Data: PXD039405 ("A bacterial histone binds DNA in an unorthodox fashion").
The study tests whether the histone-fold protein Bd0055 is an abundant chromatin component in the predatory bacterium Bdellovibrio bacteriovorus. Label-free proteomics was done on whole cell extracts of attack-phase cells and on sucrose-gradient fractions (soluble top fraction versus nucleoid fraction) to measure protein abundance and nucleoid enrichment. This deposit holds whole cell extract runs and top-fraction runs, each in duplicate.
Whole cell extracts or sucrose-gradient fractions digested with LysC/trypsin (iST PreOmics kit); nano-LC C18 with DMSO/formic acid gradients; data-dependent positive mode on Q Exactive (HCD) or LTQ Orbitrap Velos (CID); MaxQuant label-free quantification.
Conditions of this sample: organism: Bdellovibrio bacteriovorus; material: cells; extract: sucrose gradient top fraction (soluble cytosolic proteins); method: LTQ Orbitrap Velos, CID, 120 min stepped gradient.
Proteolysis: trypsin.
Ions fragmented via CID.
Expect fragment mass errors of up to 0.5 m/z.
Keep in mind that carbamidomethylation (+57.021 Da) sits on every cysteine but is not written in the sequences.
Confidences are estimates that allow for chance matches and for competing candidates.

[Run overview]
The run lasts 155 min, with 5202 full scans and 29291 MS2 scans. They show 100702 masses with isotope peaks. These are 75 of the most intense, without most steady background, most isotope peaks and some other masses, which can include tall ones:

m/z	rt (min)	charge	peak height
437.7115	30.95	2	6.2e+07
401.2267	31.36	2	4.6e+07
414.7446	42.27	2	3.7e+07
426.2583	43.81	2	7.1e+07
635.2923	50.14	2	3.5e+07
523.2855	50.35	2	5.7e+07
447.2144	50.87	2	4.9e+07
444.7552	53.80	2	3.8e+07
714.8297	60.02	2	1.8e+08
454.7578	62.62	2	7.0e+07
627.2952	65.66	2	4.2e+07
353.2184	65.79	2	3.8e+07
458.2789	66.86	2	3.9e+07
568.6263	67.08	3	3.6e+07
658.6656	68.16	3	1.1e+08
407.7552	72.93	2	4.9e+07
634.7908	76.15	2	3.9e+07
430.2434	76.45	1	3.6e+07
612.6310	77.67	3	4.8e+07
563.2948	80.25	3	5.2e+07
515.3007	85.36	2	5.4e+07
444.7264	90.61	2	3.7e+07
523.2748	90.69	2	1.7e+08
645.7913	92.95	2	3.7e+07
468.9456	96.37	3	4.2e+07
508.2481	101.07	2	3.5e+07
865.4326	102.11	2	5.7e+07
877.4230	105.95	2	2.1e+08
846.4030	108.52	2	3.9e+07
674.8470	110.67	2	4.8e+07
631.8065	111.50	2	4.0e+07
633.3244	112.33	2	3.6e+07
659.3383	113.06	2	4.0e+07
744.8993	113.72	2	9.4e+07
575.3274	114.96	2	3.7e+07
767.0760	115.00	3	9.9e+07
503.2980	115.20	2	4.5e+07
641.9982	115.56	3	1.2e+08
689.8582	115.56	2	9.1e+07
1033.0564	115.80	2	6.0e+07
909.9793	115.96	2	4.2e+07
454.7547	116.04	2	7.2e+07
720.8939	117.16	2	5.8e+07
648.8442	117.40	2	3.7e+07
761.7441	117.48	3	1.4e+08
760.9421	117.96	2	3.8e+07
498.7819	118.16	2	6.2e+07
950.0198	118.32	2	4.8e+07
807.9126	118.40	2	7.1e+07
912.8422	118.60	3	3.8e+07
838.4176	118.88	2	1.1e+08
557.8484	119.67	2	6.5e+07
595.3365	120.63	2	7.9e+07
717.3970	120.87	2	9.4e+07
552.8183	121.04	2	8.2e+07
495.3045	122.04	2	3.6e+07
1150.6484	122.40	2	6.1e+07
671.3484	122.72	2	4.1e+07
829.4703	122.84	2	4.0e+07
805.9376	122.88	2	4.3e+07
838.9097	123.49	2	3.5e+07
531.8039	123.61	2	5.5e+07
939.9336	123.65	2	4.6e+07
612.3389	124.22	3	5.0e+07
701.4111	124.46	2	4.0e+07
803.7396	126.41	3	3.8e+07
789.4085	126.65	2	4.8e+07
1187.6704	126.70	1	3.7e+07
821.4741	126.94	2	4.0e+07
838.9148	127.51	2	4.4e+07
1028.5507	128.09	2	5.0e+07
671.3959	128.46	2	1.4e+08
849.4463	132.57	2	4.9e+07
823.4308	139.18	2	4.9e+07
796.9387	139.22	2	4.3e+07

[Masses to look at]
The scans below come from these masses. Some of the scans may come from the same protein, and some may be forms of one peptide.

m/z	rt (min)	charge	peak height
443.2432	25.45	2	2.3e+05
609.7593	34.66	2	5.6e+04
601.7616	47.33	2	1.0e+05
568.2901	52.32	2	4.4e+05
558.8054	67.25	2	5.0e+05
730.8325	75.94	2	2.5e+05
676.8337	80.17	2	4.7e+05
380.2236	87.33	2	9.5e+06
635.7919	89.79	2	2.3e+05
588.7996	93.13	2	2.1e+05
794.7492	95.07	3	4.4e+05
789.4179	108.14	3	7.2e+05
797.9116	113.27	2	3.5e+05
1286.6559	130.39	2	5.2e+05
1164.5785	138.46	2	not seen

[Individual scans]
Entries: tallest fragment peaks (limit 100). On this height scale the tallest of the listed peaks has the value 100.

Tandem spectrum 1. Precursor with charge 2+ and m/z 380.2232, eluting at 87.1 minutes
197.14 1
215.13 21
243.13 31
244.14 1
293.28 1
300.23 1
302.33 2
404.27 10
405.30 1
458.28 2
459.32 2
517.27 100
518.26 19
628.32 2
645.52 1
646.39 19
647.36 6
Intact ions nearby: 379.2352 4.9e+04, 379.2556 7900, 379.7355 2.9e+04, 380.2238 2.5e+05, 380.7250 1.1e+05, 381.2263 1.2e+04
Top candidate: NQISGIK
Confidence in the match: weak, 45%
Close rivals: other, weak, 55%
Explained peaks:
215.13,a2
243.13,b2
404.27,y4
405.30,y4+i
517.27,y5
518.26,y5+i
628.32,y6-NH3

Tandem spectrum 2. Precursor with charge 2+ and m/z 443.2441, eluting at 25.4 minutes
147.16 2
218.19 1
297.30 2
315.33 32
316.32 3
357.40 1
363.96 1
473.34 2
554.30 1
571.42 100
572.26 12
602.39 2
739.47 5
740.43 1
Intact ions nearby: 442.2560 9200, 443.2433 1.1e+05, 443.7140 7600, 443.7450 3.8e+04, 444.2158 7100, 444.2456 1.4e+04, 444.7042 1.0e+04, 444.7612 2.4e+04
Top candidate: RGEIDPAK
Confidence in the match: strong, 90%
Explained peaks:
147.16,y1
218.19,y2
297.30,y3-H2O
315.33,y3
554.30,b5-NH3
571.42,b5
572.26,b5+i
739.47,b7
740.43,b7+i

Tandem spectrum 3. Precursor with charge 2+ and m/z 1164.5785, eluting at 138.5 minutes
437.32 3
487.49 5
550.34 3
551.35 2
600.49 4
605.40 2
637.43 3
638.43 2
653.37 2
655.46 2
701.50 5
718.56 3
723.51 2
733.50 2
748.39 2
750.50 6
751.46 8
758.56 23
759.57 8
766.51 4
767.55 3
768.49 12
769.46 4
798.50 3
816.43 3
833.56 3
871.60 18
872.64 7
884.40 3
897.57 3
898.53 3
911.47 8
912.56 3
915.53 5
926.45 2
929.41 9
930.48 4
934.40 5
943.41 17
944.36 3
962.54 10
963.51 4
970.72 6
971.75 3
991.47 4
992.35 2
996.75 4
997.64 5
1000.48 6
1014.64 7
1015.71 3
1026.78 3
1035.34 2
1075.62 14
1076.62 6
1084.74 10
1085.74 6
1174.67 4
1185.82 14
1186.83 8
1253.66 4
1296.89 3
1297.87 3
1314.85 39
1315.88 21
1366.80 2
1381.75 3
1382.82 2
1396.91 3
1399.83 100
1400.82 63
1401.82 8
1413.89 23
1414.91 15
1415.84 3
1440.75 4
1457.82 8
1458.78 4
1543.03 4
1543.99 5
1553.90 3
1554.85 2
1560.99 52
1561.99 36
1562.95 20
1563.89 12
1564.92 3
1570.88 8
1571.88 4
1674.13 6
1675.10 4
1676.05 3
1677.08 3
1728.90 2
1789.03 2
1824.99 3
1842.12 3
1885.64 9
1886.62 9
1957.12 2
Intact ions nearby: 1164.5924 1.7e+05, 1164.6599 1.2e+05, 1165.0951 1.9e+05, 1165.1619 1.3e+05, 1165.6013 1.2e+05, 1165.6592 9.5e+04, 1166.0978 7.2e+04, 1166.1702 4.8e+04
Top candidate: IYTDCLYPQVIEDLTESLR
Confidence in the match: very strong, 99%
Explained peaks:
605.40,y5
653.37,b5
701.50,y6-NH3
718.56,y6
748.39,b6-H2O
766.51,b6
816.43,y7-NH3
833.56,y7
911.47,b7-H2O
912.56,b7-H2O+i
929.41,b7
930.48,b7+i
962.54,y8
963.51,y8+i
1075.62,y9
1076.62,y9+i
1174.67,y10
1253.66,b10
1366.80,b11
1381.75,y12-H2O
1399.83,y12
1400.82,y12+i
1824.99,b15

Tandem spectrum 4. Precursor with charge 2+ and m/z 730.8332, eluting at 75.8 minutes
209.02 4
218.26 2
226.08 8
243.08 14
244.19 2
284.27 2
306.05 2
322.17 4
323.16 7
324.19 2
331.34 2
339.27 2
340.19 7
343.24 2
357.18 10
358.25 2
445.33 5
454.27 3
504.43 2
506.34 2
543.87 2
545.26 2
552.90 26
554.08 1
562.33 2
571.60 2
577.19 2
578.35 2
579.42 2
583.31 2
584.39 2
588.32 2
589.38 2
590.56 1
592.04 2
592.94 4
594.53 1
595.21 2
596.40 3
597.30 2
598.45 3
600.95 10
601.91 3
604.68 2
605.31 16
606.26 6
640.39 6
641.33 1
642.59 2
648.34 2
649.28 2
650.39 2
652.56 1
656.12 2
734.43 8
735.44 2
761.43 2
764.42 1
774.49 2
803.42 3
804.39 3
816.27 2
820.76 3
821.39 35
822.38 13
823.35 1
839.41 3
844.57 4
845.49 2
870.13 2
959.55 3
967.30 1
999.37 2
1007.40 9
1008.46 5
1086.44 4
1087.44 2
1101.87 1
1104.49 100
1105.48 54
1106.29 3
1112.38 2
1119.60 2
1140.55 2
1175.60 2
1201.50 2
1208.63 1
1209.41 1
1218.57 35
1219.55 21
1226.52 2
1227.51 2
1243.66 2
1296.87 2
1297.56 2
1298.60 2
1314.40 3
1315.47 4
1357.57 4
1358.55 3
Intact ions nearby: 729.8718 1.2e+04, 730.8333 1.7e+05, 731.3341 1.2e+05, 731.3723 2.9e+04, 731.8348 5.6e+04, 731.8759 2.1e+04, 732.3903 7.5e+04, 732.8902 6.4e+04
Top candidate: NQNPWSECNLAK
Confidence in the match: very strong, 99%
Explained peaks:
226.08,b2-NH3
243.08,b2
340.19,b3-NH3
357.18,b3
358.25,b3+i
445.33,y4
454.27,b4
504.43,y8²⁺
552.90,y9²⁺
588.32,y5-NH3
600.95,y10-H2O²⁺
605.31,y5
606.26,y5+i
640.39,b5
641.33,b5+i
734.43,y6
735.44,y6+i
803.42,y7-H2O
821.39,y7
822.38,y7+i
839.41,b7-NH3
1007.40,y8
1008.46,y8+i
1086.44,y9-H2O
1104.49,y9
1105.48,y9+i
1218.57,y10
1219.55,y10+i
1243.66,b10
1297.56,b11-NH3
1298.60,b11-NH3+i

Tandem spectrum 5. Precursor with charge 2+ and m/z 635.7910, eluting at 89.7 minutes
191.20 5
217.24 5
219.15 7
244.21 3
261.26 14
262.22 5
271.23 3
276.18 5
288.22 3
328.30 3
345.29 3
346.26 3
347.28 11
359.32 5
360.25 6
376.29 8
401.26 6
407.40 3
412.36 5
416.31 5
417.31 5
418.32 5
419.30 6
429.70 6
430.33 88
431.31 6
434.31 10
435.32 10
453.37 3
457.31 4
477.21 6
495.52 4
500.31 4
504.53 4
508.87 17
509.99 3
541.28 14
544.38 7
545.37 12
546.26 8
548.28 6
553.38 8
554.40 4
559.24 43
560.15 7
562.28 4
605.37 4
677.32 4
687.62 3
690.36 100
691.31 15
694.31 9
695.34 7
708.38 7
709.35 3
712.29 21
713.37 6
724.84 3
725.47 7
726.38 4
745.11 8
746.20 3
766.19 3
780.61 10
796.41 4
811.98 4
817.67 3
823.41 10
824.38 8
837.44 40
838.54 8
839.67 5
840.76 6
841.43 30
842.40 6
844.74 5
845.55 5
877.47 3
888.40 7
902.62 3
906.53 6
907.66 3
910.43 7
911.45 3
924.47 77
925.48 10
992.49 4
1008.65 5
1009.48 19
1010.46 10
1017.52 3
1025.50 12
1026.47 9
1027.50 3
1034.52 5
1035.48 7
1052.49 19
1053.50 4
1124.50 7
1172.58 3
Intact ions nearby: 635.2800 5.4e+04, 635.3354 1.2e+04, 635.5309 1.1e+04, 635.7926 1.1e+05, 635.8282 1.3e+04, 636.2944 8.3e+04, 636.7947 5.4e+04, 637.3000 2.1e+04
Top candidate: AFQSFMEPADK
Confidence in the match: very strong, 99%
Explained peaks:
191.20,a2
219.15,b2
244.21,y2-H2O
262.22,y2
347.28,b3
416.31,b4-H2O
430.33,y4
431.31,y4+i
434.31,b4
541.28,y5-H2O
559.24,y5
560.15,y5+i
690.36,y6
691.31,y6+i
694.31,b6-H2O
712.29,b6
713.37,b6+i
823.41,b7-H2O
837.44,y7
838.54,y7+i
841.43,b7
842.40,b7+i
906.53,y8-H2O
907.66,y8-H2O+i
924.47,y8
925.48,y8+i
992.49,b9-NH3
1009.48,b9
1010.46,b9+i
1034.52,y9-H2O
1035.48,y9-NH3
1052.49,y9
1053.50,y9+i
1124.50,b10

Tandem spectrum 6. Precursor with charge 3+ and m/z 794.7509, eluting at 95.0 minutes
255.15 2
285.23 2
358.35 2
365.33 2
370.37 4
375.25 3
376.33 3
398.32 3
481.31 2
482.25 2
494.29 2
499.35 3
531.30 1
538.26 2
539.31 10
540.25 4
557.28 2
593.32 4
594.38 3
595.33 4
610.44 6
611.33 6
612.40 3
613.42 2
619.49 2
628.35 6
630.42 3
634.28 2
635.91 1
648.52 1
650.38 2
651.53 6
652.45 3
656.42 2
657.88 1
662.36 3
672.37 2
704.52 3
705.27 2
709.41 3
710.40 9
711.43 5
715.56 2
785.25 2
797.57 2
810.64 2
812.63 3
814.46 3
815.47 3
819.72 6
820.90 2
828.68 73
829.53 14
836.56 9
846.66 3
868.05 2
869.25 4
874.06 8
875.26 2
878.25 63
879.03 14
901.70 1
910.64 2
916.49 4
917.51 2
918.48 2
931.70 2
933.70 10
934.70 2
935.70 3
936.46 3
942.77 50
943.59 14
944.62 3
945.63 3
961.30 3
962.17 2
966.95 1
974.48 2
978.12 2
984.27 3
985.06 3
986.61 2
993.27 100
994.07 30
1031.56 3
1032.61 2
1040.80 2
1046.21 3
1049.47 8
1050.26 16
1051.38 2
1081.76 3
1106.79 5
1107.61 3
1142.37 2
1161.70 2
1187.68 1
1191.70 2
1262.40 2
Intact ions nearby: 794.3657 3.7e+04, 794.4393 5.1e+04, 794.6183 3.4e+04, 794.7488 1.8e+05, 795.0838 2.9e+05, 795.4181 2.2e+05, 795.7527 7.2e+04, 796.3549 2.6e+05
Top candidate: VANLTEVSPGINHDQIVTTM[+15.9949]VK
Confidence in the match: very strong, 99%
Explained peaks:
375.25,y3-H2O
398.32,b4
481.31,b5-H2O
482.25,b5-NH3
499.35,b5
595.33,y5
628.35,b6
651.53,y11²⁺
709.41,b7-H2O
710.40,b7-NH3
711.43,b7-NH3+i
814.46,b8
828.68,y15²⁺
878.25,y16²⁺
933.70,y17-H2O²⁺
942.77,y17²⁺
993.27,y18²⁺
1081.76,b11
1106.79,y20²⁺

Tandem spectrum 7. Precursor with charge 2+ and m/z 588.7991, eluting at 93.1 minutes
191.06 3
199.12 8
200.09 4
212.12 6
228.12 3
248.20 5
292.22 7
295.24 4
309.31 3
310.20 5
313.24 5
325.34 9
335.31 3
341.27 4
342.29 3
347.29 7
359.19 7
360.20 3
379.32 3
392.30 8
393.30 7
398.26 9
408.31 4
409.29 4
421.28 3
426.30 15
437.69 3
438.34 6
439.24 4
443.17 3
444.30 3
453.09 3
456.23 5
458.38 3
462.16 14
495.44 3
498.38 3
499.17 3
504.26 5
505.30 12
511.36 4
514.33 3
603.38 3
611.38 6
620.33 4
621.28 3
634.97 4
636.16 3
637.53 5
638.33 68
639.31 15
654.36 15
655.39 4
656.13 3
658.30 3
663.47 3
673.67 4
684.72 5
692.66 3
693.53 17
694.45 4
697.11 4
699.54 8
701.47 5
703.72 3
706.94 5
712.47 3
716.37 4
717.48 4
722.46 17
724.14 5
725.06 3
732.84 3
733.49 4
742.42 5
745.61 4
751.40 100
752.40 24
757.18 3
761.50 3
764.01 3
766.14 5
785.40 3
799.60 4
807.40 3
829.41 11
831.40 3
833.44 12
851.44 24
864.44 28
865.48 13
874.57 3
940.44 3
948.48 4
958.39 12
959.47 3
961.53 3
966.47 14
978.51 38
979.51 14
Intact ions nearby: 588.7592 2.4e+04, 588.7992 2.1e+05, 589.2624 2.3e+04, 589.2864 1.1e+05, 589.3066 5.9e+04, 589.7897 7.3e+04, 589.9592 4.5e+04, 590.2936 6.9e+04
Top candidate: TPNLLDMGSTK
Confidence in the match: very strong, 99%
Explained peaks:
199.12,b2
248.20,y2
295.24,b3-H2O
313.24,b3
335.31,y3
392.30,y4
398.26,a4
408.31,b4-H2O
426.30,b4
505.30,y5-H2O
620.33,y6-H2O
638.33,y6
639.31,y6+i
654.36,b6
655.39,b6+i
751.40,y7
752.40,y7+i
785.40,b7
864.44,y8
865.48,y8+i
961.53,y9-NH3
978.51,y9
979.51,y9+i

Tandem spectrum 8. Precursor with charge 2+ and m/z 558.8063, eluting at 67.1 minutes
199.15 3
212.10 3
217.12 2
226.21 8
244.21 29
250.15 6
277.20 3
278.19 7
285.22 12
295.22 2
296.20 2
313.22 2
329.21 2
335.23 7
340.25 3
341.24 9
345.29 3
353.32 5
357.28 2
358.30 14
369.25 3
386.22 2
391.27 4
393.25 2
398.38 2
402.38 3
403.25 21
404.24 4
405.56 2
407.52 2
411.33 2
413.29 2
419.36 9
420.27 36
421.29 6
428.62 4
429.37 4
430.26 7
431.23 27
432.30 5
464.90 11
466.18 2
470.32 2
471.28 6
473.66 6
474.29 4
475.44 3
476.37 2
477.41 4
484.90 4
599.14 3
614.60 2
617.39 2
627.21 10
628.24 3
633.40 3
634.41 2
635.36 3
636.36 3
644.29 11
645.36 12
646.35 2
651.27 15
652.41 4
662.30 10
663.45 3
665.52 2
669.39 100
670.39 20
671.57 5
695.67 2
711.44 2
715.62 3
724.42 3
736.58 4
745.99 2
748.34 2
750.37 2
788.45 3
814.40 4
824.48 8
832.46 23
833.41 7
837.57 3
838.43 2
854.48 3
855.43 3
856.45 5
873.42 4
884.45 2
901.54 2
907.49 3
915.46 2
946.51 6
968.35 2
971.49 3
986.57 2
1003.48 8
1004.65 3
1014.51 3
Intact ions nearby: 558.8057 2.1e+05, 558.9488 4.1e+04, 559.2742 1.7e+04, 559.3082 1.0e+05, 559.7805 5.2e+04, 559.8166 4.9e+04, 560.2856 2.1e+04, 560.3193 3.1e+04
Top candidate: LGNYLTPNPK
Confidence in the match: very strong, 99%
Explained peaks:
226.21,y2-H2O
244.21,y2
285.22,b3
340.25,y3-H2O
341.24,y3-NH3
358.30,y3
420.27,a4
430.26,b4-H2O
431.23,b4-NH3
432.30,b4-NH3+i
464.90,y8-H2O²⁺
644.29,b6-H2O
645.36,b6-NH3
646.35,b6-NH3+i
662.30,b6
663.45,b6+i
669.39,y6
670.39,y6+i
832.46,y7
833.41,y7+i
855.43,b8-H2O
856.45,b8-NH3
873.42,b8
946.51,y8
1003.48,y9
1004.65,y9+i

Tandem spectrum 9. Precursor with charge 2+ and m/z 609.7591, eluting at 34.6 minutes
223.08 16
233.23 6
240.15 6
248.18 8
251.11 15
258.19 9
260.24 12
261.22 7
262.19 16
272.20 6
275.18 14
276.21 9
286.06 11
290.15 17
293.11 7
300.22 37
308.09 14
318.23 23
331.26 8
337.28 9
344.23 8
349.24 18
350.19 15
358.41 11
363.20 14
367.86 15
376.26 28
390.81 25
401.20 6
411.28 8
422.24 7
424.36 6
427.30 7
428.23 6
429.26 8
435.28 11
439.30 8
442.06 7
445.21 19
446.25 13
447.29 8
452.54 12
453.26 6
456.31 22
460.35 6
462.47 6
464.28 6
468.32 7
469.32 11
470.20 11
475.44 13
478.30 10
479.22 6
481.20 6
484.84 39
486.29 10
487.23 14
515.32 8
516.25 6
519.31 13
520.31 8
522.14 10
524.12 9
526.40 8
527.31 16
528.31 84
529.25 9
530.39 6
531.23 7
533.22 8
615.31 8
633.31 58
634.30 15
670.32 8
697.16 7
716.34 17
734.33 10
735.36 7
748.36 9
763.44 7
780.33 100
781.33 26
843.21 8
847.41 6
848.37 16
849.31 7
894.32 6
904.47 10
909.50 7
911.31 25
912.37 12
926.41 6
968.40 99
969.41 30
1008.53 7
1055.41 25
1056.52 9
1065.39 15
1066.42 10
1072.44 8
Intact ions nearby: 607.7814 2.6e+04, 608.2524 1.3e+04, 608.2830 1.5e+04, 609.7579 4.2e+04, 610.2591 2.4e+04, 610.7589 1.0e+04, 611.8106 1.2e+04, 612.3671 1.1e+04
Top candidate: YSGMM[+15.9949]EQTGAK
Confidence in the match: very strong, 99%
Explained peaks:
223.08,a2
251.11,b2
275.18,y3
290.15,b3-H2O
308.09,b3
376.26,y4
390.81,y7²⁺
439.30,b4
456.31,y8²⁺
484.84,y9²⁺
486.29,y5-H2O
487.23,y5-NH3
528.31,y10²⁺
615.31,y6-H2O
633.31,y6
634.30,y6+i
697.16,b6-H2O
780.33,y7
781.33,y7+i
843.21,b7
894.32,y8-NH3
911.31,y8
912.37,y8+i
926.41,b8-H2O
968.40,y9
969.41,y9+i
1055.41,y10
1056.52,y10+i
1072.44,b10

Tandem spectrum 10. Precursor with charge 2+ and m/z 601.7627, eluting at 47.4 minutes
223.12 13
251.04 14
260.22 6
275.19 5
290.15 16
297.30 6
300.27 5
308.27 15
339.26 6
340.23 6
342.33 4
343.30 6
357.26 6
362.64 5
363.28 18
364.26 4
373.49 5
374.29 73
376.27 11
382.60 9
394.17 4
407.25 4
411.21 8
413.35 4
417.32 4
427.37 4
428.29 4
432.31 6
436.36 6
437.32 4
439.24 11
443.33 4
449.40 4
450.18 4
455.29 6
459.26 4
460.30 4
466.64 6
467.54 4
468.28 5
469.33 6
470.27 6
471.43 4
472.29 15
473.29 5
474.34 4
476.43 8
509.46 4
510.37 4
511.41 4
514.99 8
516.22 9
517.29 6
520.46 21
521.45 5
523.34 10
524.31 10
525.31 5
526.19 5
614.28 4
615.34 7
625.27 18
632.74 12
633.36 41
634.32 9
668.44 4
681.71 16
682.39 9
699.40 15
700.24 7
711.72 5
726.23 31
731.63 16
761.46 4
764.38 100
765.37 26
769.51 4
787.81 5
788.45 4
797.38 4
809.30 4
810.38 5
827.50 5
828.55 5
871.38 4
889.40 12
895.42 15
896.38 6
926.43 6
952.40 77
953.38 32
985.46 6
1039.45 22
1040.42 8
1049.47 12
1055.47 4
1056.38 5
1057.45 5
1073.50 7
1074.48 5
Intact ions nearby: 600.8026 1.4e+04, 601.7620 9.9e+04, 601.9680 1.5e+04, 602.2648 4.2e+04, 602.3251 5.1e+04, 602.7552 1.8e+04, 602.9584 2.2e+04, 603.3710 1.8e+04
Relative to scan 9, this peptide measures about 15.99 Da lighter. Shared peaks include scan 9's b2, b4, y3, y4 and y6. Shifted by that mass: scan 9's b10 to 1056.38, y7 to 764.38, y8 to 895.42, y9 to 952.40, y10 to 1039.45.
Top candidate: YSGMMEQTGAK
Confidence in the match: very strong, 99%
Explained peaks:
223.12,a2
251.04,b2
275.19,y3
290.15,b3-H2O
308.27,b3 or y6-H2O²⁺
376.27,y4
411.21,a4
439.24,b4
520.46,y10²⁺
615.34,y6-H2O
633.36,y6
634.32,y6+i
699.40,b6
700.24,b6+i
764.38,y7
765.37,y7+i
809.30,b7-H2O
810.38,b7-NH3
895.42,y8
896.38,y8+i
952.40,y9
953.38,y9+i
985.46,b9
1039.45,y10
1040.42,y10+i
1056.38,b10

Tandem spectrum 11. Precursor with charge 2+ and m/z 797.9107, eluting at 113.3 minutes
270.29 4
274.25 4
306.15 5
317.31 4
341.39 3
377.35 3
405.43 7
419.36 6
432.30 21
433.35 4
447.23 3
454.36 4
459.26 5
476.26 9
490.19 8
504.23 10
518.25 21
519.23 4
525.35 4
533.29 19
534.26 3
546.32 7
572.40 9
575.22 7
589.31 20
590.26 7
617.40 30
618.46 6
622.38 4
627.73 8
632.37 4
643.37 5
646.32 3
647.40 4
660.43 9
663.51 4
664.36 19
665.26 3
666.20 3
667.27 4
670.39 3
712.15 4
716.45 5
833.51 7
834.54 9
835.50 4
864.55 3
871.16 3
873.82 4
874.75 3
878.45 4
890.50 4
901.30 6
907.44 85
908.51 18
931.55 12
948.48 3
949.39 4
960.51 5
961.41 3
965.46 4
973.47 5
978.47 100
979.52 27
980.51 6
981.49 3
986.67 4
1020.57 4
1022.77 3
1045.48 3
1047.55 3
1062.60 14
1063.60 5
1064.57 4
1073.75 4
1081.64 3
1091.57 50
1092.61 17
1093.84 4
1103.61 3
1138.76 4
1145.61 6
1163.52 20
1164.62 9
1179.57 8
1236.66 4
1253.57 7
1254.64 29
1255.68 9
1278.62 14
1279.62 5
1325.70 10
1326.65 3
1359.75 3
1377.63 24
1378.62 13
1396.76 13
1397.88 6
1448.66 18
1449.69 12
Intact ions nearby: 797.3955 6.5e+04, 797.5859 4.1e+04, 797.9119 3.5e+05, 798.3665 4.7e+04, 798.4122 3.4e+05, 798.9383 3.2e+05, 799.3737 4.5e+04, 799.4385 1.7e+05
Top candidate: VVAAYLADQMTDVAK
Confidence in the match: very strong, 99%
Explained peaks:
270.29,b3
317.31,y3
341.39,b4
432.30,y4
433.35,y4+i
476.26,a5
504.23,b5
533.29,y5
534.26,y5+i
546.32,y10²⁺
589.31,a6
617.40,b6
618.46,b6+i
646.32,y6-H2O
647.40,y6-NH3
660.43,a7
664.36,y6
665.26,y6+i
670.39,b7-H2O
890.50,y8-NH3
907.44,y8
908.51,y8+i
931.55,b9
960.51,y9-H2O
978.47,y9
979.52,y9+i
1045.48,b10-NH3
1062.60,b10
1063.60,b10+i
1091.57,y10
1092.61,y10+i
1145.61,b11-H2O
1163.52,b11
1164.62,b11+i
1236.66,y11-H2O
1254.64,y11
1255.68,y11+i
1278.62,b12
1279.62,b12+i
1325.70,y12
1326.65,y12+i
1359.75,b13-H2O
1377.63,b13
1378.62,b13+i
1396.76,y13
1397.88,y13+i
1448.66,b14
1449.69,b14+i

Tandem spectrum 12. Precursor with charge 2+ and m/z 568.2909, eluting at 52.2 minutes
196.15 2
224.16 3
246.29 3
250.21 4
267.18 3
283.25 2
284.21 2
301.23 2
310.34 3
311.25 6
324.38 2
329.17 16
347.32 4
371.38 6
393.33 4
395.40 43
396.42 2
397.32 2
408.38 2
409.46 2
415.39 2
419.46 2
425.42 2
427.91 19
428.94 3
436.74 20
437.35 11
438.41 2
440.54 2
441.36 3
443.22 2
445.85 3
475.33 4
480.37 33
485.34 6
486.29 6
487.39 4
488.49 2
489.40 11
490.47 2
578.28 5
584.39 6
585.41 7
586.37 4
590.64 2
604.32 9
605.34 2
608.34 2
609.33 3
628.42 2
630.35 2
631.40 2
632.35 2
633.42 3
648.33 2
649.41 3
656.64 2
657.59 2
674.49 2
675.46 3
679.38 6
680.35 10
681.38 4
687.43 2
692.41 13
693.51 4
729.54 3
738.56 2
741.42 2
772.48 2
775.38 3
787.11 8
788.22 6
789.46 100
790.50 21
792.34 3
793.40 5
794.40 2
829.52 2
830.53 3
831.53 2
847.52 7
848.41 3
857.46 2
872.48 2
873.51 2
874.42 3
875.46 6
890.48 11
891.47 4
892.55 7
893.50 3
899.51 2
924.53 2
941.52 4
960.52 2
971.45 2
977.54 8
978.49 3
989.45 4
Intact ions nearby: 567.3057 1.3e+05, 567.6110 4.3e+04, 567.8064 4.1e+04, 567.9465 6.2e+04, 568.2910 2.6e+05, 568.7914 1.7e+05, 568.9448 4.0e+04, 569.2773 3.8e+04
Top candidate: GTSTPNANFVK
Confidence in the match: very strong, 99%
Explained peaks:
246.29,y2
329.17,b4-H2O
393.33,y3
395.40,y7²⁺
436.74,y8-H2O²⁺
480.37,y9-H2O²⁺
489.40,y9²⁺ or y4-H2O
578.28,y5
692.41,y6
693.51,y6+i
772.48,y7-NH3
789.46,y7
790.50,y7+i
890.48,y8 or b9
960.52,y9-NH3
971.45,b10-H2O
977.54,y9
978.49,y9+i
989.45,b10

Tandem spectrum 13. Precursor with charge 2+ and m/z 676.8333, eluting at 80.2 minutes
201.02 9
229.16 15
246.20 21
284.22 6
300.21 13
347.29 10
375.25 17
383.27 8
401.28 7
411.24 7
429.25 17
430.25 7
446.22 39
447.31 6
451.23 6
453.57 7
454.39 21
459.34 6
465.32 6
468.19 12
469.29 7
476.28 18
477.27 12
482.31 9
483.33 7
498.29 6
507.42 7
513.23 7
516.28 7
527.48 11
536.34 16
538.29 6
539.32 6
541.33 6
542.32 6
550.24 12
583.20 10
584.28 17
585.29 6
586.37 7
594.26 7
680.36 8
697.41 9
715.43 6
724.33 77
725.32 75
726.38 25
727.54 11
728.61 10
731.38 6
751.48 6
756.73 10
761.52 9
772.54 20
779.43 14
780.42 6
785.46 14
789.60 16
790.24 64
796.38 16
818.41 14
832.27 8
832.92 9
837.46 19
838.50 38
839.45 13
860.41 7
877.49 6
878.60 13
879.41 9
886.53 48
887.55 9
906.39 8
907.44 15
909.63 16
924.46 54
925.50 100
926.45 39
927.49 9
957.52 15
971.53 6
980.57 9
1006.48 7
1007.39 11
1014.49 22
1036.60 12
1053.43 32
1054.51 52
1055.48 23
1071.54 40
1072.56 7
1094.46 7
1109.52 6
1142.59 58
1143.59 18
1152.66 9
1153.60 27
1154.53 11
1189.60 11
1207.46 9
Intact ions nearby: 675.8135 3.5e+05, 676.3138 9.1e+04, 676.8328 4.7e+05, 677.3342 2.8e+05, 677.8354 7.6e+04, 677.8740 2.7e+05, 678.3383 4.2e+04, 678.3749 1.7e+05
Top candidate: AEVESLTM[+15.9949]ESLK
Confidence in the match: very strong, 99%
Explained peaks:
201.02,b2
300.21,b3
347.29,y3
401.28,a4
411.24,b4-H2O
429.25,b4
430.25,b4+i
476.28,y4
498.29,b5-H2O
516.28,b5
527.48,y9²⁺
724.33,y6
837.46,y7
860.41,b8-NH3
877.49,b8
906.39,y8-H2O
907.44,y8-NH3
924.46,y8
1006.48,b9
1053.43,y9
1152.66,y10

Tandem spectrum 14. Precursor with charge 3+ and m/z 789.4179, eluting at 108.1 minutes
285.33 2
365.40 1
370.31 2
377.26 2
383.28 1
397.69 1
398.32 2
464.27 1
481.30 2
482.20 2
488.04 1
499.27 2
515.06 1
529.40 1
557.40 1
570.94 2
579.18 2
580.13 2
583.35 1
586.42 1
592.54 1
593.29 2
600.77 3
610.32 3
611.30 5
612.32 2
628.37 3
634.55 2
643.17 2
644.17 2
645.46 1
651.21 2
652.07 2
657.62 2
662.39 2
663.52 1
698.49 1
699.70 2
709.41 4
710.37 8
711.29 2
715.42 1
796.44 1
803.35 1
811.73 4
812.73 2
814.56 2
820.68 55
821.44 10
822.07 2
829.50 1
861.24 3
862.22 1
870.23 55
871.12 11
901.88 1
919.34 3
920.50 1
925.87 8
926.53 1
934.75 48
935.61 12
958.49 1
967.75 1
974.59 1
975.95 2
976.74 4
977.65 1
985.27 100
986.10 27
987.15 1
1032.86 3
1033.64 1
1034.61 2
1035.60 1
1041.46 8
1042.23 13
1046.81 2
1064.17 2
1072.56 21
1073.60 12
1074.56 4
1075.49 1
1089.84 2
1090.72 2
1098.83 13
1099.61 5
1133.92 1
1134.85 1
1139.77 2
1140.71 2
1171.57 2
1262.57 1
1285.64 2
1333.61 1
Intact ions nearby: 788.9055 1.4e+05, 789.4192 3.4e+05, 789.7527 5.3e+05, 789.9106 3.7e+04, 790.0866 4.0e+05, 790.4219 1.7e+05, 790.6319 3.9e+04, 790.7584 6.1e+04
Compared with scan 6, this peptide measures about 16.00 Da lighter. Recurring here: scan 6's b4, b5 and b6. Shifted by that mass, divided by the ion's charge: that scan's y15²⁺ to 820.68, y16²⁺ to 870.23, y17²⁺ to 934.75, y18²⁺ to 985.27, y20²⁺ to 1098.83.
Top candidate: VANLTEVSPGINHDQIVTTMVK
Confidence in the match: very strong, 99%
Explained peaks:
285.33,b3
398.32,b4
481.30,b5-H2O
499.27,b5
610.32,b6-H2O
611.30,b6-NH3
612.32,b6-NH3+i
628.37,b6
709.41,b7-H2O
710.37,b7-NH3
711.29,b7-NH3+i
820.68,y15²⁺
870.23,y16²⁺
919.34,y8
920.50,y8+i
934.75,y17²⁺
975.95,y18-H2O²⁺
985.27,y18²⁺
1034.61,y9
1035.60,y9+i
1041.46,y19²⁺
1098.83,y20²⁺

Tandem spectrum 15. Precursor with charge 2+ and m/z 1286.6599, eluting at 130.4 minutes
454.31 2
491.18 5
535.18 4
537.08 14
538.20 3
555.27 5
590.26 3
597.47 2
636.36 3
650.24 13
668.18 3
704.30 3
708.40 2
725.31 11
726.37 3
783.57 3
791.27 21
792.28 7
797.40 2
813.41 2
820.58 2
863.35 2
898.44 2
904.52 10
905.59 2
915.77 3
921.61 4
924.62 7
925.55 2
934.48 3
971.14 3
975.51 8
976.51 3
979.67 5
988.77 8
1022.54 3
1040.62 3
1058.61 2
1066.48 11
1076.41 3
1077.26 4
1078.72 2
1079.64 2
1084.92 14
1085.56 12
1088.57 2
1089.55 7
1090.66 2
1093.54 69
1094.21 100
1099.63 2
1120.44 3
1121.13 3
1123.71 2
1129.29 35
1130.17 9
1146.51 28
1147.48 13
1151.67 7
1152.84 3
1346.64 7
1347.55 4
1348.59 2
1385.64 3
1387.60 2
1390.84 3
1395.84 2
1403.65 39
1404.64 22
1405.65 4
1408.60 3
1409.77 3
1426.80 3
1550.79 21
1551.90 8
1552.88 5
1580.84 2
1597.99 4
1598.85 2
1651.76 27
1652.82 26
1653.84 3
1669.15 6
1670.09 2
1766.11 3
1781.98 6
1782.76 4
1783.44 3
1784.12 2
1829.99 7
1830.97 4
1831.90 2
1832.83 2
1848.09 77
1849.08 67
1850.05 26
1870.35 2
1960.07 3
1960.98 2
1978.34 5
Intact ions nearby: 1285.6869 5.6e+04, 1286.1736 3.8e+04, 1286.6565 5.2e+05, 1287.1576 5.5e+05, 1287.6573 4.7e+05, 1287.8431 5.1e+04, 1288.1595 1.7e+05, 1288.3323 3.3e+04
Top candidate: not identified

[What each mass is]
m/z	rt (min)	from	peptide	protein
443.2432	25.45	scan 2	RGEIDPAK	motB
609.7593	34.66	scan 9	YSGMM[+15.9949]EQTGAK	Uncharacterized protein (Q6MHI4)
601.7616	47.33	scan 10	YSGMMEQTGAK	Uncharacterized protein (Q6MHI4)
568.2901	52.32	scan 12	GTSTPNANFVK	motB
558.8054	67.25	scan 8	LGNYLTPNPK	lplA
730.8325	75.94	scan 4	NQNPWSECNLAK	lplA
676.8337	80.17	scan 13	AEVESLTM[+15.9949]ESLK	lplA
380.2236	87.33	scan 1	NQISGIK (only a guess)	-
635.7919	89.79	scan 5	AFQSFMEPADK	motB
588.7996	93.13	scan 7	TPNLLDMGSTK	motB
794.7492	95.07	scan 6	VANLTEVSPGINHDQIVTTM[+15.9949]VK	lplA
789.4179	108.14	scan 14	VANLTEVSPGINHDQIVTTMVK	lplA
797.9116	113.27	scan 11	VVAAYLADQMTDVAK	motB
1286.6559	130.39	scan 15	unassigned	-
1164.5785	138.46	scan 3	IYTDCLYPQVIEDLTESLR	lplA

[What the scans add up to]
- Scans 2, 5, 7, 11 and 12: 5 peptides of Chemotaxis MotB protein (motB, Q6MIB2). These scans cover residues 93-129, 151-161 and 233-240 of its 318 residues.
- Scans 3, 4, 6, 8, 13 and 14: 5 peptides of Lipoate-protein ligase A (lplA, P60809). These scans cover residues 49-60, 162-171, 185-206, 216-227 and 281-299 of its 339 residues.